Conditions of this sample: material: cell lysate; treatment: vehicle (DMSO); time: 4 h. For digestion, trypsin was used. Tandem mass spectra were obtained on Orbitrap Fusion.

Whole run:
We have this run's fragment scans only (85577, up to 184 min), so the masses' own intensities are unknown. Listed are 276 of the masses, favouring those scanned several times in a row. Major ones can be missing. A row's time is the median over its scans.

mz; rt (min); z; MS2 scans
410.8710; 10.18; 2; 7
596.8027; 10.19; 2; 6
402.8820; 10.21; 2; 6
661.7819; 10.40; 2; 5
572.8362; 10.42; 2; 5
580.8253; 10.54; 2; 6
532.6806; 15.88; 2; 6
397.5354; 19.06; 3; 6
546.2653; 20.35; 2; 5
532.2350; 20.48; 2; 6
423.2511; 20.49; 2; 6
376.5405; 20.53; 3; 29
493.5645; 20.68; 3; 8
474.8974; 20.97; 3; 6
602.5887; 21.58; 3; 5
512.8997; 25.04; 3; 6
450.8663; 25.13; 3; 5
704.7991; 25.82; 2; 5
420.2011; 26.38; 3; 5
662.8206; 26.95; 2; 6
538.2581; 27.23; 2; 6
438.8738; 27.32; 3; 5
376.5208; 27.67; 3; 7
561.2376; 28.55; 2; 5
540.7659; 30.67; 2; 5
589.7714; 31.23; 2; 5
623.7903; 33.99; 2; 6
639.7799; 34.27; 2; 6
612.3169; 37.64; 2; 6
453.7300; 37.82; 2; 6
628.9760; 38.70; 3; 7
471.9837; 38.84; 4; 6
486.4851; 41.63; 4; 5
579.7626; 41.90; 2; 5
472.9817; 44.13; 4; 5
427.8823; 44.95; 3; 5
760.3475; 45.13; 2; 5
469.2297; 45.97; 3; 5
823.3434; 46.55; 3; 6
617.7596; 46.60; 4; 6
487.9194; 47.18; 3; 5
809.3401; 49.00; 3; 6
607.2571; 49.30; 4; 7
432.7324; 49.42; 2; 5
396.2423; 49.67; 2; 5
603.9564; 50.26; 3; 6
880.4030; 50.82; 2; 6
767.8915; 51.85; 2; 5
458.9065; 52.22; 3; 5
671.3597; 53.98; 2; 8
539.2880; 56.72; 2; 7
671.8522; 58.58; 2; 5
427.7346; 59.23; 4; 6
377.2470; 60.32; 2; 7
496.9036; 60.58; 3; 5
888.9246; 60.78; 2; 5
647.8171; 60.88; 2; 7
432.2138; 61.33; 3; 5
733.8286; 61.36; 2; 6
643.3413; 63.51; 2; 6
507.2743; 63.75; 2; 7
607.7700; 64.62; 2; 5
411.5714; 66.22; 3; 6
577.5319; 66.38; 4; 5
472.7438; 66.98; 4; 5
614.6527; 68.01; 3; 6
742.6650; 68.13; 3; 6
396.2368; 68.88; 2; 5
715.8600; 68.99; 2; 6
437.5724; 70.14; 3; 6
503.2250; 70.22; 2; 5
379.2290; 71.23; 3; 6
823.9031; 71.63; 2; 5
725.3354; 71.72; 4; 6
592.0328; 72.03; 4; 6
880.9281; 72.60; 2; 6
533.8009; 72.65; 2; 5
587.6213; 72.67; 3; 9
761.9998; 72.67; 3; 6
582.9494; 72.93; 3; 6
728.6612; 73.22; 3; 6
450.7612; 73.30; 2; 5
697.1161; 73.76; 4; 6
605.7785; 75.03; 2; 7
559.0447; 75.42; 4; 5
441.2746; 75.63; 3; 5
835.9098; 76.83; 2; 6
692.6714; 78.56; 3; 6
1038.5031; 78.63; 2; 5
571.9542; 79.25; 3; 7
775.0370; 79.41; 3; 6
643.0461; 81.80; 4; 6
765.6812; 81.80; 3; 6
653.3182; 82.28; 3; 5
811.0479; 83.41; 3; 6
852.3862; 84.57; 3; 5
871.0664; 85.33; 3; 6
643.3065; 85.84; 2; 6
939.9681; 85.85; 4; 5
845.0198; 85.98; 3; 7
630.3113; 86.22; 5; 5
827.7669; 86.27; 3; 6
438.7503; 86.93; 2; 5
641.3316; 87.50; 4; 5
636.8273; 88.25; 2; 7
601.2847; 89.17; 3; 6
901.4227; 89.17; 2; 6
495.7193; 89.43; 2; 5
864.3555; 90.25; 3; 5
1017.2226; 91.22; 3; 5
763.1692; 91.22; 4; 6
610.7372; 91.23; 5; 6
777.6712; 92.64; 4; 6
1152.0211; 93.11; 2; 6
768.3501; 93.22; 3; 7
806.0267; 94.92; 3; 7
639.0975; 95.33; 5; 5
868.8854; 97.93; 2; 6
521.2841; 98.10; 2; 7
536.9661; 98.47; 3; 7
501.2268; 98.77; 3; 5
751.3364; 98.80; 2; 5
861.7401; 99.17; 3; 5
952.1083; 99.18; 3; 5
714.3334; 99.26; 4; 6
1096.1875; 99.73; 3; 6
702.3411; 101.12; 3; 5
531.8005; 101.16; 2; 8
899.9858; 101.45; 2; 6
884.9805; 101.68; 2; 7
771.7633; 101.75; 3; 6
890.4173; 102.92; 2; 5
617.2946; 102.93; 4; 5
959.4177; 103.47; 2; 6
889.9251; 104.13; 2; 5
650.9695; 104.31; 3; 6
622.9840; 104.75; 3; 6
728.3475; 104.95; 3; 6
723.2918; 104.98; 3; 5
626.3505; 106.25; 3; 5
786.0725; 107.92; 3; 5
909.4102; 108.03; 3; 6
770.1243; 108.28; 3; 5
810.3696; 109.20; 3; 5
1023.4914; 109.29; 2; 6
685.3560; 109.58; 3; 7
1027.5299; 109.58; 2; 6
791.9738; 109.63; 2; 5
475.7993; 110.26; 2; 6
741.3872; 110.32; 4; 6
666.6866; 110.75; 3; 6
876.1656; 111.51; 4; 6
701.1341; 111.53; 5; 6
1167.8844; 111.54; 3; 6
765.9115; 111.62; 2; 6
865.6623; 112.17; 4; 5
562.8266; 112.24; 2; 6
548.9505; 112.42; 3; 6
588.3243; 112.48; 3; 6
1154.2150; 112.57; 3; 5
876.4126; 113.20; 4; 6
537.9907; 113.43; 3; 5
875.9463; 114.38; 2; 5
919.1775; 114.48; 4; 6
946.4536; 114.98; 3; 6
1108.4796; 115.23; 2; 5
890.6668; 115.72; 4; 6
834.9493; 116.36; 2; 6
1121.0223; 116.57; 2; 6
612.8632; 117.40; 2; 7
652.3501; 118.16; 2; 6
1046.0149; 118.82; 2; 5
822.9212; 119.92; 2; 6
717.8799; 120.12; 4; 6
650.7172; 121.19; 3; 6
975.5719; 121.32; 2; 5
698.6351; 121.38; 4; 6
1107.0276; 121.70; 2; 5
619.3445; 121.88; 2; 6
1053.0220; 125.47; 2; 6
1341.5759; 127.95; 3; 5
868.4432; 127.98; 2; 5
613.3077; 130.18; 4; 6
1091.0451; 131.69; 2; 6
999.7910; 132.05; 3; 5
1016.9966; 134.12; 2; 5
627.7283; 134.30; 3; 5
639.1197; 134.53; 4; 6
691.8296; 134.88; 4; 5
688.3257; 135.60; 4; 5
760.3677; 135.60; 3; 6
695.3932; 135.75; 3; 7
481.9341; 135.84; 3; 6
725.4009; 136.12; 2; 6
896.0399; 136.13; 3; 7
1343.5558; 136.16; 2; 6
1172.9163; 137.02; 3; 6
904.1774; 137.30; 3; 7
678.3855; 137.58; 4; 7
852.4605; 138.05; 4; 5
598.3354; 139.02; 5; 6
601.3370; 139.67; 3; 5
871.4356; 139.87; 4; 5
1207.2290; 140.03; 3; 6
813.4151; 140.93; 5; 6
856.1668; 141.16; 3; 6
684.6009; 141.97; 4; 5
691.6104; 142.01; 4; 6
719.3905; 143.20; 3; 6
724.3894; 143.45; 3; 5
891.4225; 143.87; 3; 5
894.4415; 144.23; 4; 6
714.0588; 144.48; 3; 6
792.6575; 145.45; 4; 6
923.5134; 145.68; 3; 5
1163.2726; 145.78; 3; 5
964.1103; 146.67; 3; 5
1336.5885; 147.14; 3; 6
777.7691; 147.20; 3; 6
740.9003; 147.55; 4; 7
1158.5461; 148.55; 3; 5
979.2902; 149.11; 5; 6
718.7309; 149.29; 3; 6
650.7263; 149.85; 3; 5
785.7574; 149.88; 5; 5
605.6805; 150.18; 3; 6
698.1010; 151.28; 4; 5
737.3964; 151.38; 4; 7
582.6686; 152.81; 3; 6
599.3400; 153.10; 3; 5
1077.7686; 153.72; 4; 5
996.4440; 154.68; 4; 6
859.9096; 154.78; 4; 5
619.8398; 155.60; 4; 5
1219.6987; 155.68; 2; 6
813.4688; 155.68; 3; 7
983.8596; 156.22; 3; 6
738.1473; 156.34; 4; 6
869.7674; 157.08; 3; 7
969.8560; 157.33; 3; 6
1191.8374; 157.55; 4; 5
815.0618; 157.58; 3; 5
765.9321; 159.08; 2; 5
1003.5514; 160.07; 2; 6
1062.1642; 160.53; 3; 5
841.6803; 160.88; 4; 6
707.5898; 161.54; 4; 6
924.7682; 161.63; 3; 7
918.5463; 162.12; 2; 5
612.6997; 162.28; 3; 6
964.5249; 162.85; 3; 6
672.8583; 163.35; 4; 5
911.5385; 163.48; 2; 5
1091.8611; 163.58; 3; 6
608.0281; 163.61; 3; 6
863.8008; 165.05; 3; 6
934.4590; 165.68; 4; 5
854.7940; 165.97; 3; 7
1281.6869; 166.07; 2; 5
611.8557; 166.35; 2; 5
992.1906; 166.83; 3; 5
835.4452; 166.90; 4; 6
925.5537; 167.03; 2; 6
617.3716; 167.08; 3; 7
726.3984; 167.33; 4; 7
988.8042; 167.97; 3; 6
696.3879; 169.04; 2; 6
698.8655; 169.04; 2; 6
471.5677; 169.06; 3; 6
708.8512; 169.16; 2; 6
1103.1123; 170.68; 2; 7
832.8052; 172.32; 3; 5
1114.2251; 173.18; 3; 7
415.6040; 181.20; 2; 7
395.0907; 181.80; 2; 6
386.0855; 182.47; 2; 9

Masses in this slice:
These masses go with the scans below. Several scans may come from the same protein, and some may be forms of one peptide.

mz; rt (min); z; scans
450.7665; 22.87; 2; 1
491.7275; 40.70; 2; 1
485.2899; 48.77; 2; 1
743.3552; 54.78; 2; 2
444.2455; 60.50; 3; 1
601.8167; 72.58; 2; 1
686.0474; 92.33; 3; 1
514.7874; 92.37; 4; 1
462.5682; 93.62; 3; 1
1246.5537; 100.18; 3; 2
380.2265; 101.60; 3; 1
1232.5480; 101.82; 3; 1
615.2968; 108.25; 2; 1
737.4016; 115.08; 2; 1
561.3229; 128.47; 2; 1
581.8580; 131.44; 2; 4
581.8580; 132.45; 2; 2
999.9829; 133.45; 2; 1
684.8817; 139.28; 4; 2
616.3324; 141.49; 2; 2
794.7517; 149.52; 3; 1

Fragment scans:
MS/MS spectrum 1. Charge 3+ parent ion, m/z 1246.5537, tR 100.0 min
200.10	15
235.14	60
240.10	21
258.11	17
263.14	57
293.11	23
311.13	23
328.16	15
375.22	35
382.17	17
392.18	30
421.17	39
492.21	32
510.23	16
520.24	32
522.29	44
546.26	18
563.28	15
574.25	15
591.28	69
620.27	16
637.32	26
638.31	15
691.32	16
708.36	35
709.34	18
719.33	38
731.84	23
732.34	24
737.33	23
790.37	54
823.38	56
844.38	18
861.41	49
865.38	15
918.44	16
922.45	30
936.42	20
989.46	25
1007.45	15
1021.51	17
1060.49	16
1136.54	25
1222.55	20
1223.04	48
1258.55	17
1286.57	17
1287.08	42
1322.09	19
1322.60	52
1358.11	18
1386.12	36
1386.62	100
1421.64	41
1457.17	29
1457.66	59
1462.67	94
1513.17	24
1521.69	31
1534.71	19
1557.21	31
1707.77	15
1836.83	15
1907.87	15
Assigned peaks: none made
Peptide call: unassigned

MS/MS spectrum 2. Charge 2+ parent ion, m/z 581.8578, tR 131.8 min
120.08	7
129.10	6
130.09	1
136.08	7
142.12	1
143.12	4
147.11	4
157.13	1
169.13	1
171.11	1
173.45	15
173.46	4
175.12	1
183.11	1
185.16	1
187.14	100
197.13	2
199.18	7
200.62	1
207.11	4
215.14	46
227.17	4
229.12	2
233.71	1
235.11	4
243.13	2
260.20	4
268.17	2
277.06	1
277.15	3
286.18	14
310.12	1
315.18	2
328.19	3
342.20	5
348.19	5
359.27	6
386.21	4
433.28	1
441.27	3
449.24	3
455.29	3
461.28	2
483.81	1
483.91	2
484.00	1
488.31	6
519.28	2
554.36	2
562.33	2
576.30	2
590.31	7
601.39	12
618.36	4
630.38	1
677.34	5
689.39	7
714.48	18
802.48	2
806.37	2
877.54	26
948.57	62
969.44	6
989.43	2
Assigned peaks: 147.11 (y1) | 260.20 (y2) | 359.27 (y3) | 488.31 (y4) | 601.39 (y5) | 714.48 (y6) | 877.54 (y7) | 948.57 (y8) | 215.14 (b2) | 286.18 (b3) | 449.24 (b4) | 562.33 (b5) | 129.10 (y1-H2O) | 130.09 (y1-NH3) | 197.13 (b2-H2O) | 268.17 (b3-H2O) | 187.14 (a2) | 199.18 (int(LI-CO)) | 207.11 (int(AY-CO)) | 227.17 (int(LI)) | 229.12 (int(EV)) | 235.11 (int(AY)) | 243.13 (int(IE)) | 277.15 (int(YL)) | 342.20 (int(IEV)) | 348.19 (int(LAY)) | 455.29 (int(LIEV)) | 461.28 (int(LAYL)) | 519.28 (int(YLIE)) | 136.08 (immonium Y)
Peptide call: TLAYLIEVLK (99%)

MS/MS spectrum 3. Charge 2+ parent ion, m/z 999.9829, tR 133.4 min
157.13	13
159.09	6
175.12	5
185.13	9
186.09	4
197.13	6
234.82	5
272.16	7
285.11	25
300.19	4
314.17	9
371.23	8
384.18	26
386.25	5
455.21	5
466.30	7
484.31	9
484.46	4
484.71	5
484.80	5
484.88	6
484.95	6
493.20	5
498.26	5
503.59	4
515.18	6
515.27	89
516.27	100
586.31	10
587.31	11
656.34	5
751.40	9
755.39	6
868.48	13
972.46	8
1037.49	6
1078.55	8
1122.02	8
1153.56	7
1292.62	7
Assigned peaks: none made
Peptide call: no peptide assigned

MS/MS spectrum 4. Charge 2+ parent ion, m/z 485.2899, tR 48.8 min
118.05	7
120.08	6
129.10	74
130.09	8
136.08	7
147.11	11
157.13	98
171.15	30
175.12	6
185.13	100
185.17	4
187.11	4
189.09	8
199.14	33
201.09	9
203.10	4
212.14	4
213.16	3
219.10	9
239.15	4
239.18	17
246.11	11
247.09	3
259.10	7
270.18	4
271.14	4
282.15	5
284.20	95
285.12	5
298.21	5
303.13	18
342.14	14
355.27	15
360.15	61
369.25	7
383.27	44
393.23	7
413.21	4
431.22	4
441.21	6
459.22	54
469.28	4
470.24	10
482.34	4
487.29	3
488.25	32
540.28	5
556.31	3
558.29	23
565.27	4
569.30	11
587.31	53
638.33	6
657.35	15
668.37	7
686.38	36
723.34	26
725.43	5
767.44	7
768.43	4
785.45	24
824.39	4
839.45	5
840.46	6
Assigned peaks: 147.11 (y1) | 587.31 (y7) | 686.38 (y8) | 284.20 (b3) | 383.27 (b4) | 129.10 (y1-H2O) | 130.09 (y1-NH3) | 187.11 (y2-NH3) | 569.30 (y7-H2O) | 668.37 (y8-H2O) | 355.27 (a4) | 270.18 (int(IVG))
Peptide call: VAIVGPTGAGK (40%)

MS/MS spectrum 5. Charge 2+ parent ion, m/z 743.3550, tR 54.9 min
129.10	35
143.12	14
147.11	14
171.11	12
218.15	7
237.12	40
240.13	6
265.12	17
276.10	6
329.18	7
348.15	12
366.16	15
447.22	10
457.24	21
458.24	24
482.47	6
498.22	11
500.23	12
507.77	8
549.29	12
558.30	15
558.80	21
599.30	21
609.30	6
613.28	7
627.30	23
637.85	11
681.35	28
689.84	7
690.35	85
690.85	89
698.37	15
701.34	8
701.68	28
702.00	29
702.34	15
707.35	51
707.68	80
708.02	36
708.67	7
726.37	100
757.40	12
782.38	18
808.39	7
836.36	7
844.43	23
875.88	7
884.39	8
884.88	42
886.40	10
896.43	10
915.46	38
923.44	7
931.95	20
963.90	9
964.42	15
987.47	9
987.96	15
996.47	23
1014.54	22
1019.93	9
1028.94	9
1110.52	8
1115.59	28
Assigned peaks: none made
Peptide call: none found

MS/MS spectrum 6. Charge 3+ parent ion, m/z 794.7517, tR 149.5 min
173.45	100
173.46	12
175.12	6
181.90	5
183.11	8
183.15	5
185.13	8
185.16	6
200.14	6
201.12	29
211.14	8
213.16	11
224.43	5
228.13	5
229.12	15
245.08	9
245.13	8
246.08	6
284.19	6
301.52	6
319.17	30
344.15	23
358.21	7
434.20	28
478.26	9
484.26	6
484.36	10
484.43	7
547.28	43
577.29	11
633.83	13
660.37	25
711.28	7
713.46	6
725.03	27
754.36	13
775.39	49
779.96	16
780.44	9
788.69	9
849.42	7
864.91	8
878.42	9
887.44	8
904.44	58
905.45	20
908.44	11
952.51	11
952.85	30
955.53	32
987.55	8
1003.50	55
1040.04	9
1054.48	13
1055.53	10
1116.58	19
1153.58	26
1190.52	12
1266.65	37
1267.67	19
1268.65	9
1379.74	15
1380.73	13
Assigned peaks: 175.12 (y1) | 319.17 (y3) | 434.20 (y4) | 547.28 (y5) | 660.37 (y6) | 775.39 (y7) | 904.44 (y8) | 1003.50 (y9) | 1116.58 (y10) | 955.53 (y18²⁺) | 229.12 (b2) | 344.15 (b3) | 754.36 (b7) | 1153.58 (b11) | 577.29 (b11²⁺) | 1266.65 (b12) | 633.83 (b12²⁺) | 1379.74 (b13) | 201.12 (a2) | 183.15 (int(PL-CO)) | 185.13 (int(LA)) | 185.16 (int(VL-CO)) | 211.14 (int(PL)) | 213.16 (int(VL)) | 245.08 (int(DE))
Peptide call: DLDEPLAGKDVLIVEDIIDSGR (99%)

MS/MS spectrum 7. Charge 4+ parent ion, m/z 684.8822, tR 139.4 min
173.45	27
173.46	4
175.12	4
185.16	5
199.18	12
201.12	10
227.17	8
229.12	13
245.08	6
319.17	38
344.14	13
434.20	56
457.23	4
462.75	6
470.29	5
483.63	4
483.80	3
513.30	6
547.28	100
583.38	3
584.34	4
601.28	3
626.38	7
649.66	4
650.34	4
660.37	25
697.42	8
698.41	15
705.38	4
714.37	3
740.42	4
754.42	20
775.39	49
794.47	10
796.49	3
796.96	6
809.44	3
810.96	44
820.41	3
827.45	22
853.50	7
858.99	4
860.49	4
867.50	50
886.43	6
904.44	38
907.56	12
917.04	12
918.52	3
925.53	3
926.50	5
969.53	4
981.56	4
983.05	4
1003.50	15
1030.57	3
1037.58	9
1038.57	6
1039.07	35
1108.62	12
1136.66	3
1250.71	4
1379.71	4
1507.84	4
Relative to scan 6, this peptide measures about 354.27 Da heavier. Recurring here: scan 6's y1, y3, y4, y5, y6, y7, y8 and y9. Moved by the same mass, divided by the ion's charge: scan 6's b2 to 583.38 (b5 here), b3 to 698.41 (b6 here), b7 to 1108.62 (b10 here), b11 to 1507.84 (b14 here), b11²⁺ to 754.42 (b14²⁺ here).
Assigned peaks: 175.12 (y1) | 319.17 (y3) | 434.20 (y4) | 547.28 (y5) | 660.37 (y6) | 775.39 (y7) | 904.44 (y8) | 1003.50 (y9) | 227.17 (b2) | 470.29 (b4) | 583.38 (b5) | 698.41 (b6) | 827.45 (b7) | 462.75 (b8²⁺) | 1037.58 (b9) | 1108.62 (b10) | 1507.84 (b14) | 754.42 (b14²⁺) | 810.96 (b15²⁺) | 867.50 (b16²⁺) | 917.04 (b17²⁺) | 981.56 (b18²⁺) | 1039.07 (b19²⁺) | 886.43 (y8-H2O) | 809.44 (b7-H2O) | 858.99 (b16-NH3²⁺) | 199.18 (a2) | 201.12 (int(DL-CO)) | 229.12 (int(DL)) | 245.08 (int(DE)) | 344.14 (int(DLD)) | 457.23 (int(IVED))
Peptide call: ILKDLDEPLAGKDVLIVEDIIDSGR (99%)

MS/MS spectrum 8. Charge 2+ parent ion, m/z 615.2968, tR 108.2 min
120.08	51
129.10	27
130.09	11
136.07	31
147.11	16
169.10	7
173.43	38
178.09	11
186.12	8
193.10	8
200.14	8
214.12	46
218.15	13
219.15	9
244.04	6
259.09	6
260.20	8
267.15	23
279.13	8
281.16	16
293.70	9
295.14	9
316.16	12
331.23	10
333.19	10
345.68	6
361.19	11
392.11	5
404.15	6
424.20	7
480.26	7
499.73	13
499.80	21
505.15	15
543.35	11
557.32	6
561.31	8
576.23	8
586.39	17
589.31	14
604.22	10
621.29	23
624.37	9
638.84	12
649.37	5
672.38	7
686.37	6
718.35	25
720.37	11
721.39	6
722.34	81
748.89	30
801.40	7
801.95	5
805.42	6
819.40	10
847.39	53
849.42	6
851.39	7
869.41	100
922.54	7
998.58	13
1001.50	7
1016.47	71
Assigned peaks: 147.11 (y1) | 218.15 (y2) | 331.23 (y3) | 621.29 (y5) | 722.34 (y6) | 869.41 (y7) | 1016.47 (y8) | 214.12 (b3) | 361.19 (b4) | 129.10 (y1-H2O) | 130.09 (y1-NH3) | 200.14 (y2-H2O) | 851.39 (y7-H2O) | 499.73 (y8-H2O²⁺) | 186.12 (a3) | 333.19 (a4) | 267.15 (int(FF-CO)) | 295.14 (int(FF)) | 392.11 (int(TC[+58.0055]E)) | 404.15 (int(C[+58.0055]EL)) | 120.08 (immonium F)
Peptide call: GGVFFTC[+58.0055]ELAK (90%)

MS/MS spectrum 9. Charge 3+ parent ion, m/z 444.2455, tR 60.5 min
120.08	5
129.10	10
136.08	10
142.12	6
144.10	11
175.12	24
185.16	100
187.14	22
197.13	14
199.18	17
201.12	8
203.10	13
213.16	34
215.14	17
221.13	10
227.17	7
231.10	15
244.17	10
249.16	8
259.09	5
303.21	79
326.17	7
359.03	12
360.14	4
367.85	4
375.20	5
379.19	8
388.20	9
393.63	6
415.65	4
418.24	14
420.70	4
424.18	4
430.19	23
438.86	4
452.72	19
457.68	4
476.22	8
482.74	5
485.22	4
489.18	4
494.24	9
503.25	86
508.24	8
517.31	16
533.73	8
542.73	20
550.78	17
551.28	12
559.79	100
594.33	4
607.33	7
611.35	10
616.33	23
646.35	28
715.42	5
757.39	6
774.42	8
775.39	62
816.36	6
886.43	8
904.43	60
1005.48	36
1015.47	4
Assigned peaks: 175.12 (y1) | 303.21 (y2) | 418.24 (y3) | 517.31 (y4) | 646.35 (y5) | 775.39 (y6) | 388.20 (y6²⁺) | 904.43 (y7) | 452.72 (y7²⁺) | 1005.48 (y8) | 503.25 (y8²⁺) | 559.79 (y9²⁺) | 616.33 (y10²⁺) | 213.16 (b2) | 757.39 (y6-H2O) | 379.19 (y6-H2O²⁺) | 886.43 (y7-H2O) | 494.24 (y8-H2O²⁺) | 550.78 (y9-H2O²⁺) | 551.28 (y9-NH3²⁺) | 607.33 (y10-H2O²⁺) | 185.16 (a2) | 187.14 (int(LT-CO)) | 197.13 (int(LT-H2O)) | 199.18 (int(LL-CO)) | 203.10 (int(TE-CO)) | 215.14 (int(LT)) | 227.17 (int(LL)) | 231.10 (int(TE)) | 259.09 (int(EE)) | 360.14 (int(TEE)) | 489.18 (int(TEEE))
Peptide call: VLLTEEEVDKR (99%)

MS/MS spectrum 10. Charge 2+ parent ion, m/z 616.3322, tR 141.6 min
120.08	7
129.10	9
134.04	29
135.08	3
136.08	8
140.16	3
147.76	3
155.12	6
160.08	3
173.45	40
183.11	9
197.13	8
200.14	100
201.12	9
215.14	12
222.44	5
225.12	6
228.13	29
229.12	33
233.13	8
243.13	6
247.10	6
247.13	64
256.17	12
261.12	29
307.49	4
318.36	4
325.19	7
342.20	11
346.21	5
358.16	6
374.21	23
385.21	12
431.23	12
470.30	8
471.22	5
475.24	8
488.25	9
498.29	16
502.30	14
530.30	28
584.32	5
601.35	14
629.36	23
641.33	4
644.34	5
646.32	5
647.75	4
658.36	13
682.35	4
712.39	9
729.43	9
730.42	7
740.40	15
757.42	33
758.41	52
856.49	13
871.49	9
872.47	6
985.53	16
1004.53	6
Assigned peaks: 134.04 (y1) | 247.13 (y2) | 475.24 (y4) | 1004.53 (y9) | 228.13 (b2) | 325.19 (b3) | 488.25 (b4) | 658.36 (b6) | 757.42 (b7) | 856.49 (b8) | 985.53 (b9) | 229.12 (y2-H2O) | 358.16 (y3-H2O) | 471.22 (b4-NH3) | 641.33 (b6-NH3) | 740.40 (b7-NH3) | 200.14 (a2) | 729.43 (a7) | 215.14 (int(EL-CO)) | 225.12 (int(EL-H2O)) | 233.13 (int(PY-CO)) | 243.13 (int(EL)) | 256.17 (int(GVV)) | 261.12 (int(PY)) | 342.20 (int(VEL)) | 374.21 (int(LPY)) | 385.21 (int(GVVE)) | 431.23 (int(PYIG)) | 530.30 (int(PYIGV)) | 629.36 (int(PYIGVV)) | 136.08 (immonium Y)
Peptide call: NLPYIGVVELD (99%)

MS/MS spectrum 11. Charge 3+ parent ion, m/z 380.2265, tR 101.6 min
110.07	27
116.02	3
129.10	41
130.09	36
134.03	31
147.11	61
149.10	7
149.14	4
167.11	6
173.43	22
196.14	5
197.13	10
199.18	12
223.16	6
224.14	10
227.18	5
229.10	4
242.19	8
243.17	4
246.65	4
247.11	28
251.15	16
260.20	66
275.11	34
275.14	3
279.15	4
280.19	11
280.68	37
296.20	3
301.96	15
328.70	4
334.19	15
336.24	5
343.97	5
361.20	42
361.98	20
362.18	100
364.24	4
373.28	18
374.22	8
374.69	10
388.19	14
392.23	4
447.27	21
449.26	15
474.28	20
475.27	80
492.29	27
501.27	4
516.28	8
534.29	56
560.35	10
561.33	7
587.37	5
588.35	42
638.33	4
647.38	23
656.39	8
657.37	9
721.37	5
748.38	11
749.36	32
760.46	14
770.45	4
Assigned peaks: 147.11 (y1) | 260.20 (y2) | 373.28 (y3) | 534.29 (y4) | 647.38 (y5) | 760.46 (y6) | 449.26 (y7²⁺) | 492.29 (b4) | 246.65 (b4²⁺) | 129.10 (y1-H2O) | 130.09 (y1-NH3) | 242.19 (y2-H2O) | 243.17 (y2-NH3) | 516.28 (y4-H2O) | 224.14 (b2-H2O) | 361.20 (b3-H2O) | 362.18 (b3-NH3) | 474.28 (b4-H2O) | 475.27 (b4-NH3) | 587.37 (b5-H2O) | 588.35 (b5-NH3) | 748.38 (b6-H2O) | 749.36 (b6-NH3) | 374.69 (b6-H2O²⁺) | 374.22 (parent-H2O³⁺) | 199.18 (int(LI-CO)) | 223.16 (int(IH-CO)) | 227.18 (int(LI)) | 247.11 (int(IC[+58.0055]-CO)) | 251.15 (int(IH)) | 275.11 (int(IC[+58.0055])) | 364.24 (int(IHL)) | 388.19 (int(LIC[+58.0055])) | 501.27 (int(LIC[+58.0055]I)) | 110.07 (immonium H)
Peptide call: QIHLIC[+58.0055]ILK (90%)

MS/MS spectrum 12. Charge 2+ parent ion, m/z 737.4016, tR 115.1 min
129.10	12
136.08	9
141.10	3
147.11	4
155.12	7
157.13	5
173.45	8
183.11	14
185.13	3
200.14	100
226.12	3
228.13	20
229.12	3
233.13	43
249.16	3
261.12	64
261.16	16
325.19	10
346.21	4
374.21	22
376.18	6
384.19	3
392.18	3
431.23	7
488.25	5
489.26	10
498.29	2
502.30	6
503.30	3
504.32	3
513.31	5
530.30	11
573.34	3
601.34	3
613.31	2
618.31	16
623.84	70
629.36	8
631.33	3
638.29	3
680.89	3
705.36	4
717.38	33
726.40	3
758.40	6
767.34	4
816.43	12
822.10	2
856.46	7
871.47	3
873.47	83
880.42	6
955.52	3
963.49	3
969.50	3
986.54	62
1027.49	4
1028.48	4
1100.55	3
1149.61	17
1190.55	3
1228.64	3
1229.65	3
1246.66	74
Compared with scan 10, the neutral mass is about 242.14 Da heavier. Shared peaks include that scan's b2, b3 and b4. Moved by the same mass: scan 10's y1 to 376.18 (y3 here), y2 to 489.26 (y4 here), y4 to 717.38 (y6 here), y9 to 1246.66 (y11 here).
Assigned peaks: 147.11 (y1) | 261.16 (y2) | 376.18 (y3) | 489.26 (y4) | 618.31 (y5) | 717.38 (y6) | 816.43 (y7) | 873.47 (y8) | 986.54 (y9) | 1149.61 (y10) | 1246.66 (y11) | 623.84 (y11²⁺) | 228.13 (b2) | 325.19 (b3) | 488.25 (b4) | 601.34 (b5) | 129.10 (y1-H2O) | 1228.64 (y11-H2O) | 1229.65 (y11-NH3) | 200.14 (a2) | 573.34 (a5) | 229.12 (int(VE)) | 233.13 (int(PY-CO)) | 261.12 (int(PY)) | 374.21 (int(LPY)) | 431.23 (int(PYIG)) | 530.30 (int(PYIGV)) | 629.36 (int(PYIGVV)) | 136.08 (immonium Y)
Peptide call: NLPYIGVVELDNK (99%)

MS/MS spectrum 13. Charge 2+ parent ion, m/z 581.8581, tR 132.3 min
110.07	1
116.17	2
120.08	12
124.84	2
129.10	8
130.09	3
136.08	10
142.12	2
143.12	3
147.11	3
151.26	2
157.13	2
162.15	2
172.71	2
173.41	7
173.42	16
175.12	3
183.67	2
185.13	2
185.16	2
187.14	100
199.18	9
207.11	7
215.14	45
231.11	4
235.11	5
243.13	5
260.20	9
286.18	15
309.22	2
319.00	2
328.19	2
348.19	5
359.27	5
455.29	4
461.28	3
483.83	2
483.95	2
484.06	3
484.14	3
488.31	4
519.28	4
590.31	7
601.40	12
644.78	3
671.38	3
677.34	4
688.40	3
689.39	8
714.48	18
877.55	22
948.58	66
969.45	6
Same precursor as scan 2. Recurring here: scan 2's y1, y2, y3, y4, y5, y6, y7 and y8.
Assigned peaks: 147.11 (y1) | 260.20 (y2) | 359.27 (y3) | 488.31 (y4) | 601.40 (y5) | 714.48 (y6) | 877.55 (y7) | 948.58 (y8) | 215.14 (b2) | 286.18 (b3) | 129.10 (y1-H2O) | 130.09 (y1-NH3) | 187.14 (a2) | 207.11 (int(AY-CO)) | 235.11 (int(AY)) | 243.13 (int(IE)) | 348.19 (int(LAY)) | 455.29 (int(LIEV)) | 519.28 (int(YLIE)) | 136.08 (immonium Y)
Peptide call: TLAYLIEVLK (99%)

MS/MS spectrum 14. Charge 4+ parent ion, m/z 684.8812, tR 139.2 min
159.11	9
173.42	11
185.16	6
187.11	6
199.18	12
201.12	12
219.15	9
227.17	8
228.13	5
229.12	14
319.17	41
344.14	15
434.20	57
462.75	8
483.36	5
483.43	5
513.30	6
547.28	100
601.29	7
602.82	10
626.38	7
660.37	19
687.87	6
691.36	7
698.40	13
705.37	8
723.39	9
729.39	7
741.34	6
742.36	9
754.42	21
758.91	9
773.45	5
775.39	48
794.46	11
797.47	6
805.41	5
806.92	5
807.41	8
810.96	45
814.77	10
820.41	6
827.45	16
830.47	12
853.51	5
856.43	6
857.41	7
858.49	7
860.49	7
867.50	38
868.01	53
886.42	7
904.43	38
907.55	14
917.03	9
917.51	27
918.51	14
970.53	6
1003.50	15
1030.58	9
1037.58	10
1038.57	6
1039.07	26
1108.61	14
Same precursor as scan 7 and at about the same time. Shared peaks include scan 7's b19²⁺, y3, y4, y5, y6, y7, y8 and y9.
Assigned peaks: 319.17 (y3) | 434.20 (y4) | 547.28 (y5) | 660.37 (y6) | 775.39 (y7) | 904.43 (y8) | 1003.50 (y9) | 227.17 (b2) | 698.40 (b6) | 827.45 (b7) | 462.75 (b8²⁺) | 1037.58 (b9) | 754.42 (b14²⁺) | 810.96 (b15²⁺) | 867.50 (b16²⁺) | 917.03 (b17²⁺) | 1039.07 (b19²⁺) | 886.42 (y8-H2O) | 199.18 (a2) | 201.12 (int(DL-CO)) | 229.12 (int(DL)) | 344.14 (int(DLD)) | 868.01 (b16²⁺ iso1)
Peptide call: ILKDLDEPLAGKDVLIVEDIIDSGR (99%)

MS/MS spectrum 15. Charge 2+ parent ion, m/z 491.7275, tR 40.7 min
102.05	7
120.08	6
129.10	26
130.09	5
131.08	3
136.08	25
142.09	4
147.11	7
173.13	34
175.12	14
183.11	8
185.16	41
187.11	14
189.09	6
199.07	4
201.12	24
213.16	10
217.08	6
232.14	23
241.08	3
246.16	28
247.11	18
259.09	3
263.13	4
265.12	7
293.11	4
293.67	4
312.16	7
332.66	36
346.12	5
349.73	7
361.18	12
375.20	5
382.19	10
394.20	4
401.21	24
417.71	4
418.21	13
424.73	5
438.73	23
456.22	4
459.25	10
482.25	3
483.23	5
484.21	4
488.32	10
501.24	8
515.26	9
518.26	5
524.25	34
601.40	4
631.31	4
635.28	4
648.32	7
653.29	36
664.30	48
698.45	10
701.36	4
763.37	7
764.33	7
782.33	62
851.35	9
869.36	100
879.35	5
Assigned peaks: 175.12 (y1) | 232.14 (y2) | 361.18 (y3) | 524.25 (y4) | 653.29 (y5) | 782.33 (y6) | 869.36 (y7) | 201.12 (b2) | 635.28 (y5-H2O) | 764.33 (y6-H2O) | 851.35 (y7-H2O) | 183.11 (b2-H2O) | 312.16 (b3-H2O) | 173.13 (a2) | 189.09 (int(SE-CO)) | 199.07 (int(SE-H2O)) | 217.08 (int(SE)) | 241.08 (int(EE-H2O)) | 259.09 (int(EE)) | 265.12 (int(EY-CO)) | 293.11 (int(EY)) | 346.12 (int(SEE)) | 102.05 (immonium E) | 136.08 (immonium Y)
Peptide call: ISEEYEGR (99%)

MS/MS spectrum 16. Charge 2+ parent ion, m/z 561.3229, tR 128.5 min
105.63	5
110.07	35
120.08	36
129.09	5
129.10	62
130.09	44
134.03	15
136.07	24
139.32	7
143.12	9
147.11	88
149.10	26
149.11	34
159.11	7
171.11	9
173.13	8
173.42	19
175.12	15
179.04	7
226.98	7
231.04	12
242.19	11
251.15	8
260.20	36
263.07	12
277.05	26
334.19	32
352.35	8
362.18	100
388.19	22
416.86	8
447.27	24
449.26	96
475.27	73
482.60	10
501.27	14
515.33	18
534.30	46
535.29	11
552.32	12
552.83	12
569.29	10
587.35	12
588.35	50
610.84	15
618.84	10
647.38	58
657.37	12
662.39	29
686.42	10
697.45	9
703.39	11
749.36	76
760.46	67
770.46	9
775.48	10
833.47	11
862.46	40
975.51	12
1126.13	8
Relative to scan 11, this peptide measures about 17.03 Da lighter. The peaks in common include that scan's y1, y2, y4, y5, y6 and y7²⁺. Shifted by that mass: that scan's b4 to 475.27.
Assigned peaks: 147.11 (y1) | 260.20 (y2) | 534.30 (y4) | 647.38 (y5) | 760.46 (y6) | 449.26 (y7²⁺) | 362.18 (b3) | 475.27 (b4) | 588.35 (b5) | 749.36 (b6) | 129.10 (y1-H2O) | 130.09 (y1-NH3) | 242.19 (y2-H2O) | 334.19 (a3) | 447.27 (a4) | 552.32 (parent-H2O²⁺) | 251.15 (int(IH)) | 388.19 (int(LIC[+58.0055])) | 501.27 (int(LIC[+58.0055]I)) | 110.07 (immonium H) | 552.83 (parent-H2O²⁺ iso1)
Peptide call: [-17.0265]-QIHLIC[+58.0055]ILK (90%)

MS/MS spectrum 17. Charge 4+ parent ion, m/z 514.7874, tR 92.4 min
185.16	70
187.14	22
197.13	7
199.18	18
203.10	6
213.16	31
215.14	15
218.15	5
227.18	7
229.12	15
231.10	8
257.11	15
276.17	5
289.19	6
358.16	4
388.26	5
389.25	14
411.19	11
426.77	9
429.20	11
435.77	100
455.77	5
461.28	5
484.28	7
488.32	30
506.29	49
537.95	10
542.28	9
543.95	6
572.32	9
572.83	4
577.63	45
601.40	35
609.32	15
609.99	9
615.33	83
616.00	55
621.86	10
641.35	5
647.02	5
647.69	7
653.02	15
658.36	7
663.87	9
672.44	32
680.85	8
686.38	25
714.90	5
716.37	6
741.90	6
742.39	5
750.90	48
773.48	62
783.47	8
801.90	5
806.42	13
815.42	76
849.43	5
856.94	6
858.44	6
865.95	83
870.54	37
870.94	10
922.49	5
Relative to scan 9, the neutral mass is about 725.41 Da heavier. Recurring here: scan 9's b2. Moved by the same mass, divided by the ion's charge: that scan's y6²⁺ to 750.90 (y13²⁺ here), y7²⁺ to 815.42 (y14²⁺ here), y8²⁺ to 865.95 (y15²⁺ here), y9²⁺ to 922.49 (y16²⁺ here).
Assigned peaks: 218.15 (y2) | 289.19 (y3) | 388.26 (y4) | 621.86 (y11²⁺) | 686.38 (y12²⁺) | 750.90 (y13²⁺) | 815.42 (y14²⁺) | 543.95 (y14³⁺) | 865.95 (y15²⁺) | 577.63 (y15³⁺) | 922.49 (y16²⁺) | 615.33 (y16³⁺) | 653.02 (y17³⁺) | 213.16 (b2) | 506.29 (y9-NH3²⁺) | 741.90 (y13-H2O²⁺) | 742.39 (y13-NH3²⁺) | 806.42 (y14-H2O²⁺) | 856.94 (y15-H2O²⁺) | 185.16 (a2) | 187.14 (int(LT-CO)) | 197.13 (int(LT-H2O)) | 199.18 (int(LL-CO)) | 203.10 (int(TE-CO)) | 215.14 (int(LT)) | 227.18 (int(LL)) | 229.12 (int(EV)) | 231.10 (int(TE)) | 358.16 (int(EEV))
Peptide call: VLLTEEEVDKRINEVAAK (99%)

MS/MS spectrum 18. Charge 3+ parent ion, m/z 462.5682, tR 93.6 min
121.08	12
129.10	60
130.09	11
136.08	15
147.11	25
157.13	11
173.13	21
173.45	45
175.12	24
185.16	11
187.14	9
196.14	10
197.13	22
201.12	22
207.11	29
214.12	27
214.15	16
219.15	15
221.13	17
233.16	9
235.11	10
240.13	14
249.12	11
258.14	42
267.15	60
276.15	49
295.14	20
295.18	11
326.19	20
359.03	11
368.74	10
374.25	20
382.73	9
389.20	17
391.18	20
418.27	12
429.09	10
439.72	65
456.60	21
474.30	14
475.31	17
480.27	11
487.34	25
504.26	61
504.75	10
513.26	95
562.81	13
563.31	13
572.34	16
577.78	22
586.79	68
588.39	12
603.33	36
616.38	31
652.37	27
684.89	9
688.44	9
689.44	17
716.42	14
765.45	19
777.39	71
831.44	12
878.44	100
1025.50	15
Against scan 8, this peptide measures about 156.10 Da heavier. Recurring here: that scan's b3. Moved by the same mass: that scan's y2 to 374.25 (y3 here), y3 to 487.34 (y4 here), y5 to 777.39 (y6 here), y6 to 878.44 (y7 here), y7 to 1025.50 (y8 here).
Assigned peaks: 175.12 (y1) | 374.25 (y3) | 487.34 (y4) | 616.38 (y5) | 777.39 (y6) | 389.20 (y6²⁺) | 878.44 (y7) | 439.72 (y7²⁺) | 1025.50 (y8) | 513.26 (y8²⁺) | 586.79 (y9²⁺) | 214.12 (b3) | 504.75 (y8-NH3²⁺) | 577.78 (y9-H2O²⁺)
Peptide call: GGVFFTC[+58.0055]ELAKR (90%)

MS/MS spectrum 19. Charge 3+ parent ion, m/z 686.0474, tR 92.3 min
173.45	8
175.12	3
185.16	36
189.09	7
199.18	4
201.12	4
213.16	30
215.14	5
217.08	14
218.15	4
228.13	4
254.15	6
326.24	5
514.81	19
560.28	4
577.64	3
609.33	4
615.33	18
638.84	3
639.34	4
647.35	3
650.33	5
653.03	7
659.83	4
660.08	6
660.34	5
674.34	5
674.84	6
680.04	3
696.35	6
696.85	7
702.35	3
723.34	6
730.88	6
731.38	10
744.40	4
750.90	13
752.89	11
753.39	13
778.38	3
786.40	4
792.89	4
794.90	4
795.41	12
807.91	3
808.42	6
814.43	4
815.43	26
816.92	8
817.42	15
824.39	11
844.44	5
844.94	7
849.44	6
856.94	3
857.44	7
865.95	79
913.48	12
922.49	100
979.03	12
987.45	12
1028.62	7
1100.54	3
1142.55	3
The same neutral mass as scan 17, at another charge and at about the same time. Shared peaks include that scan's y2, y13²⁺, y14²⁺, y15²⁺, y15³⁺, y16²⁺, y16³⁺ and y17³⁺.
Assigned peaks: 218.15 (y2) | 1028.62 (y9) | 514.81 (y9²⁺) | 750.90 (y13²⁺) | 815.43 (y14²⁺) | 865.95 (y15²⁺) | 577.64 (y15³⁺) | 922.49 (y16²⁺) | 615.33 (y16³⁺) | 979.03 (y17²⁺) | 653.03 (y17³⁺) | 213.16 (b2) | 326.24 (b3) | 814.43 (b7) | 913.48 (b8) | 201.12 (y2-NH3) | 856.94 (y15-H2O²⁺) | 857.44 (y15-NH3²⁺) | 185.16 (a2) | 680.04 (parent-H2O³⁺) | 215.14 (int(LT)) | 228.13 (int(IN))
Peptide call: VLLTEEEVDKRINEVAAK (99%)

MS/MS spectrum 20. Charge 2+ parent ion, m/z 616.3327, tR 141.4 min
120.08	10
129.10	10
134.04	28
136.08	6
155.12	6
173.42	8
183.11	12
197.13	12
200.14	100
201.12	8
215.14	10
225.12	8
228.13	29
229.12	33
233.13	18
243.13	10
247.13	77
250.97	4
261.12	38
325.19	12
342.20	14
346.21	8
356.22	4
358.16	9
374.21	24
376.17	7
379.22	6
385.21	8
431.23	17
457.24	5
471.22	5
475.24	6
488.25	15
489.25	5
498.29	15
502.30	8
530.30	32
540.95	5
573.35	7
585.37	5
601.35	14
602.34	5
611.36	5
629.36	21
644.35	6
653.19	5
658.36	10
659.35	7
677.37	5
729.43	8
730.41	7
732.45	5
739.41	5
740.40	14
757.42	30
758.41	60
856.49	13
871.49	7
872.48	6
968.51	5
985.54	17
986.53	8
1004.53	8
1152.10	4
Same precursor as scan 10 and at about the same time. The peaks in common include scan 10's b6, b7, b8, b9, y1, y2, y4 and y9.
Assigned peaks: 134.04 (y1) | 247.13 (y2) | 376.17 (y3) | 475.24 (y4) | 1004.53 (y9) | 228.13 (b2) | 325.19 (b3) | 488.25 (b4) | 658.36 (b6) | 757.42 (b7) | 856.49 (b8) | 985.54 (b9) | 229.12 (y2-H2O) | 358.16 (y3-H2O) | 986.53 (y9-H2O) | 471.22 (b4-NH3) | 739.41 (b7-H2O) | 740.40 (b7-NH3) | 968.51 (b9-NH3) | 200.14 (a2) | 729.43 (a7) | 215.14 (int(EL-CO)) | 225.12 (int(EL-H2O)) | 233.13 (int(PY-CO)) | 243.13 (int(EL)) | 261.12 (int(PY)) | 342.20 (int(VEL)) | 374.21 (int(LPY)) | 385.21 (int(GVVE)) | 431.23 (int(PYIG)) | 530.30 (int(PYIGV)) | 629.36 (int(PYIGVV)) | 136.08 (immonium Y)
Peptide call: NLPYIGVVELD (99%)

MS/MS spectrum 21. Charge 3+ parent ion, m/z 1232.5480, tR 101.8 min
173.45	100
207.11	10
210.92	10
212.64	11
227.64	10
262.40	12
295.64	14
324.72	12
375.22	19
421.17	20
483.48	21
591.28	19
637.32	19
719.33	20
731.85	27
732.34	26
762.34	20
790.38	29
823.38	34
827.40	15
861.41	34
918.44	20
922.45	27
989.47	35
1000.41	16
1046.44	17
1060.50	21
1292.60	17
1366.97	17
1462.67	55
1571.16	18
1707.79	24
Assigned peaks: 375.22 (y3) | 637.32 (y5) | 823.38 (y7) | 922.45 (y8) | 1462.67 (y13) | 731.85 (y13²⁺) | 1707.79 (y16) | 591.28 (b5) | 719.33 (b6) | 790.38 (b7) | 861.41 (b8) | 918.44 (b9) | 989.47 (b10) | 1060.50 (b11)
Peptide call: VYEQAQAAGAAGAGPDM[Oxidation]GGAAGASSAPNDDVVDADFKEV (90%)

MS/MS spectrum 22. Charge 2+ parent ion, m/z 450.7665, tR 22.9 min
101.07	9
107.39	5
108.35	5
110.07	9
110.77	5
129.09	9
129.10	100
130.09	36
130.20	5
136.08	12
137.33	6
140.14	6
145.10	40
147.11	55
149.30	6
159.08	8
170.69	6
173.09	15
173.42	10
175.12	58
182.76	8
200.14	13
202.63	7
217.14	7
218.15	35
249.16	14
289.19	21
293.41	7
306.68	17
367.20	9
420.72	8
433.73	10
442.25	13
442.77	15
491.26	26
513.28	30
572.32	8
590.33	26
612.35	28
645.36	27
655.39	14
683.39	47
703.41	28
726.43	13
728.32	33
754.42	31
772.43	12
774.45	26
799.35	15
Assigned peaks: 147.11 (y1) | 218.15 (y2) | 289.19 (y3) | 513.28 (b4) | 612.35 (b5) | 306.68 (b5²⁺) | 683.39 (b6) | 754.42 (b7) | 129.10 (y1-H2O) | 130.09 (y1-NH3) | 200.14 (y2-H2O) | 655.39 (a6) | 726.43 (a7) | 442.25 (parent-NH3²⁺)
Peptide call: RINEVAAK (55%)

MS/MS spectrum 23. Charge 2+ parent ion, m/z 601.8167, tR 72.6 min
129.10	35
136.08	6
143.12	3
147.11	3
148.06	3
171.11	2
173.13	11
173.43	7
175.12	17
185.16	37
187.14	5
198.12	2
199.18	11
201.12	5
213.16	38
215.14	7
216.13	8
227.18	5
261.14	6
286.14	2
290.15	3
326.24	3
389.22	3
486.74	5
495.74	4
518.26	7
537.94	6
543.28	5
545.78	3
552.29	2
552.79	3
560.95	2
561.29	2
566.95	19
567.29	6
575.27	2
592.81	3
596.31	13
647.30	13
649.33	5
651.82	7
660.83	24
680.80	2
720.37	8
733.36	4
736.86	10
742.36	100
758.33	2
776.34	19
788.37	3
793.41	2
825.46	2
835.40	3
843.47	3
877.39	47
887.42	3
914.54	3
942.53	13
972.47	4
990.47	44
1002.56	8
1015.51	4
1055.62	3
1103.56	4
Assigned peaks: 175.12 (y1) | 290.15 (y2) | 389.22 (y3) | 518.26 (y4) | 647.30 (y5) | 776.34 (y6) | 877.39 (y7) | 990.47 (y8) | 495.74 (y8²⁺) | 1103.56 (y9) | 552.29 (y9²⁺) | 213.16 (b2) | 326.24 (b3) | 758.33 (y6-H2O) | 972.47 (y8-H2O) | 486.74 (y8-H2O²⁺) | 543.28 (y9-H2O²⁺) | 185.16 (a2) | 592.81 (parent-H2O²⁺) | 187.14 (int(LT-CO)) | 199.18 (int(LL-CO)) | 215.14 (int(LT)) | 227.18 (int(LL))
Peptide call: VLLTEEEVDR (99%)

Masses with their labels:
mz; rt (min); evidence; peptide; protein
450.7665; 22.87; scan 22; RINEVAAK (uncertain); hpt, if the peptide is right
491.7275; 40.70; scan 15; ISEEYEGR; hpt
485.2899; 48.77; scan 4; VAIVGPTGAGK (only a guess); ATP-binding cassette domain-containing protein (A0A3E2VHA3), if the peptide is right
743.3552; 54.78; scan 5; unassigned; -
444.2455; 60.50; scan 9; VLLTEEEVDKR; a variant or close relative of hpt
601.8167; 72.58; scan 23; VLLTEEEVDR; hpt
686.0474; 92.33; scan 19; VLLTEEEVDKRINEVAAK; a variant or close relative of hpt
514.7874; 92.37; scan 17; VLLTEEEVDKRINEVAAK; a variant or close relative of hpt
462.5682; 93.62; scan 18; GGVFFTC[+58.0055]ELAKR; hpt
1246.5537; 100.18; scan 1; unassigned; -
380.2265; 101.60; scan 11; QIHLIC[+58.0055]ILK; hpt
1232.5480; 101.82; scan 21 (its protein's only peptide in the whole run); VYEQAQAAGAAGAGPDM[Oxidation]GGAAGASSAPNDDVVDADFKEV; dnaK (rests on one peptide)
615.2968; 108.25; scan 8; GGVFFTC[+58.0055]ELAK; hpt
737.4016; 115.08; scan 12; NLPYIGVVELDNK; hpt
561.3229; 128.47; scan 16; [-17.0265]-QIHLIC[+58.0055]ILK; hpt
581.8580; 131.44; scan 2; TLAYLIEVLK; hpt
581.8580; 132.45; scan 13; TLAYLIEVLK; hpt
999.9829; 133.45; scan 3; unassigned; -
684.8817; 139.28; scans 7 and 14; ILKDLDEPLAGKDVLIVEDIIDSGR; hpt
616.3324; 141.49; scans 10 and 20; NLPYIGVVELD; hpt
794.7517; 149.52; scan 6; DLDEPLAGKDVLIVEDIIDSGR; hpt

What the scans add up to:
- Scans 2, 6, 7, 8, 9, 10, 11, 12, 13, 14, 15, 16, 17, 18, 19, 20 and 23: 12 peptides of Hypoxanthine phosphoribosyltransferase (hpt, A0ABV1D3M4, Enterocloster hominis) or of its close relatives. Scan 22 may belong here too.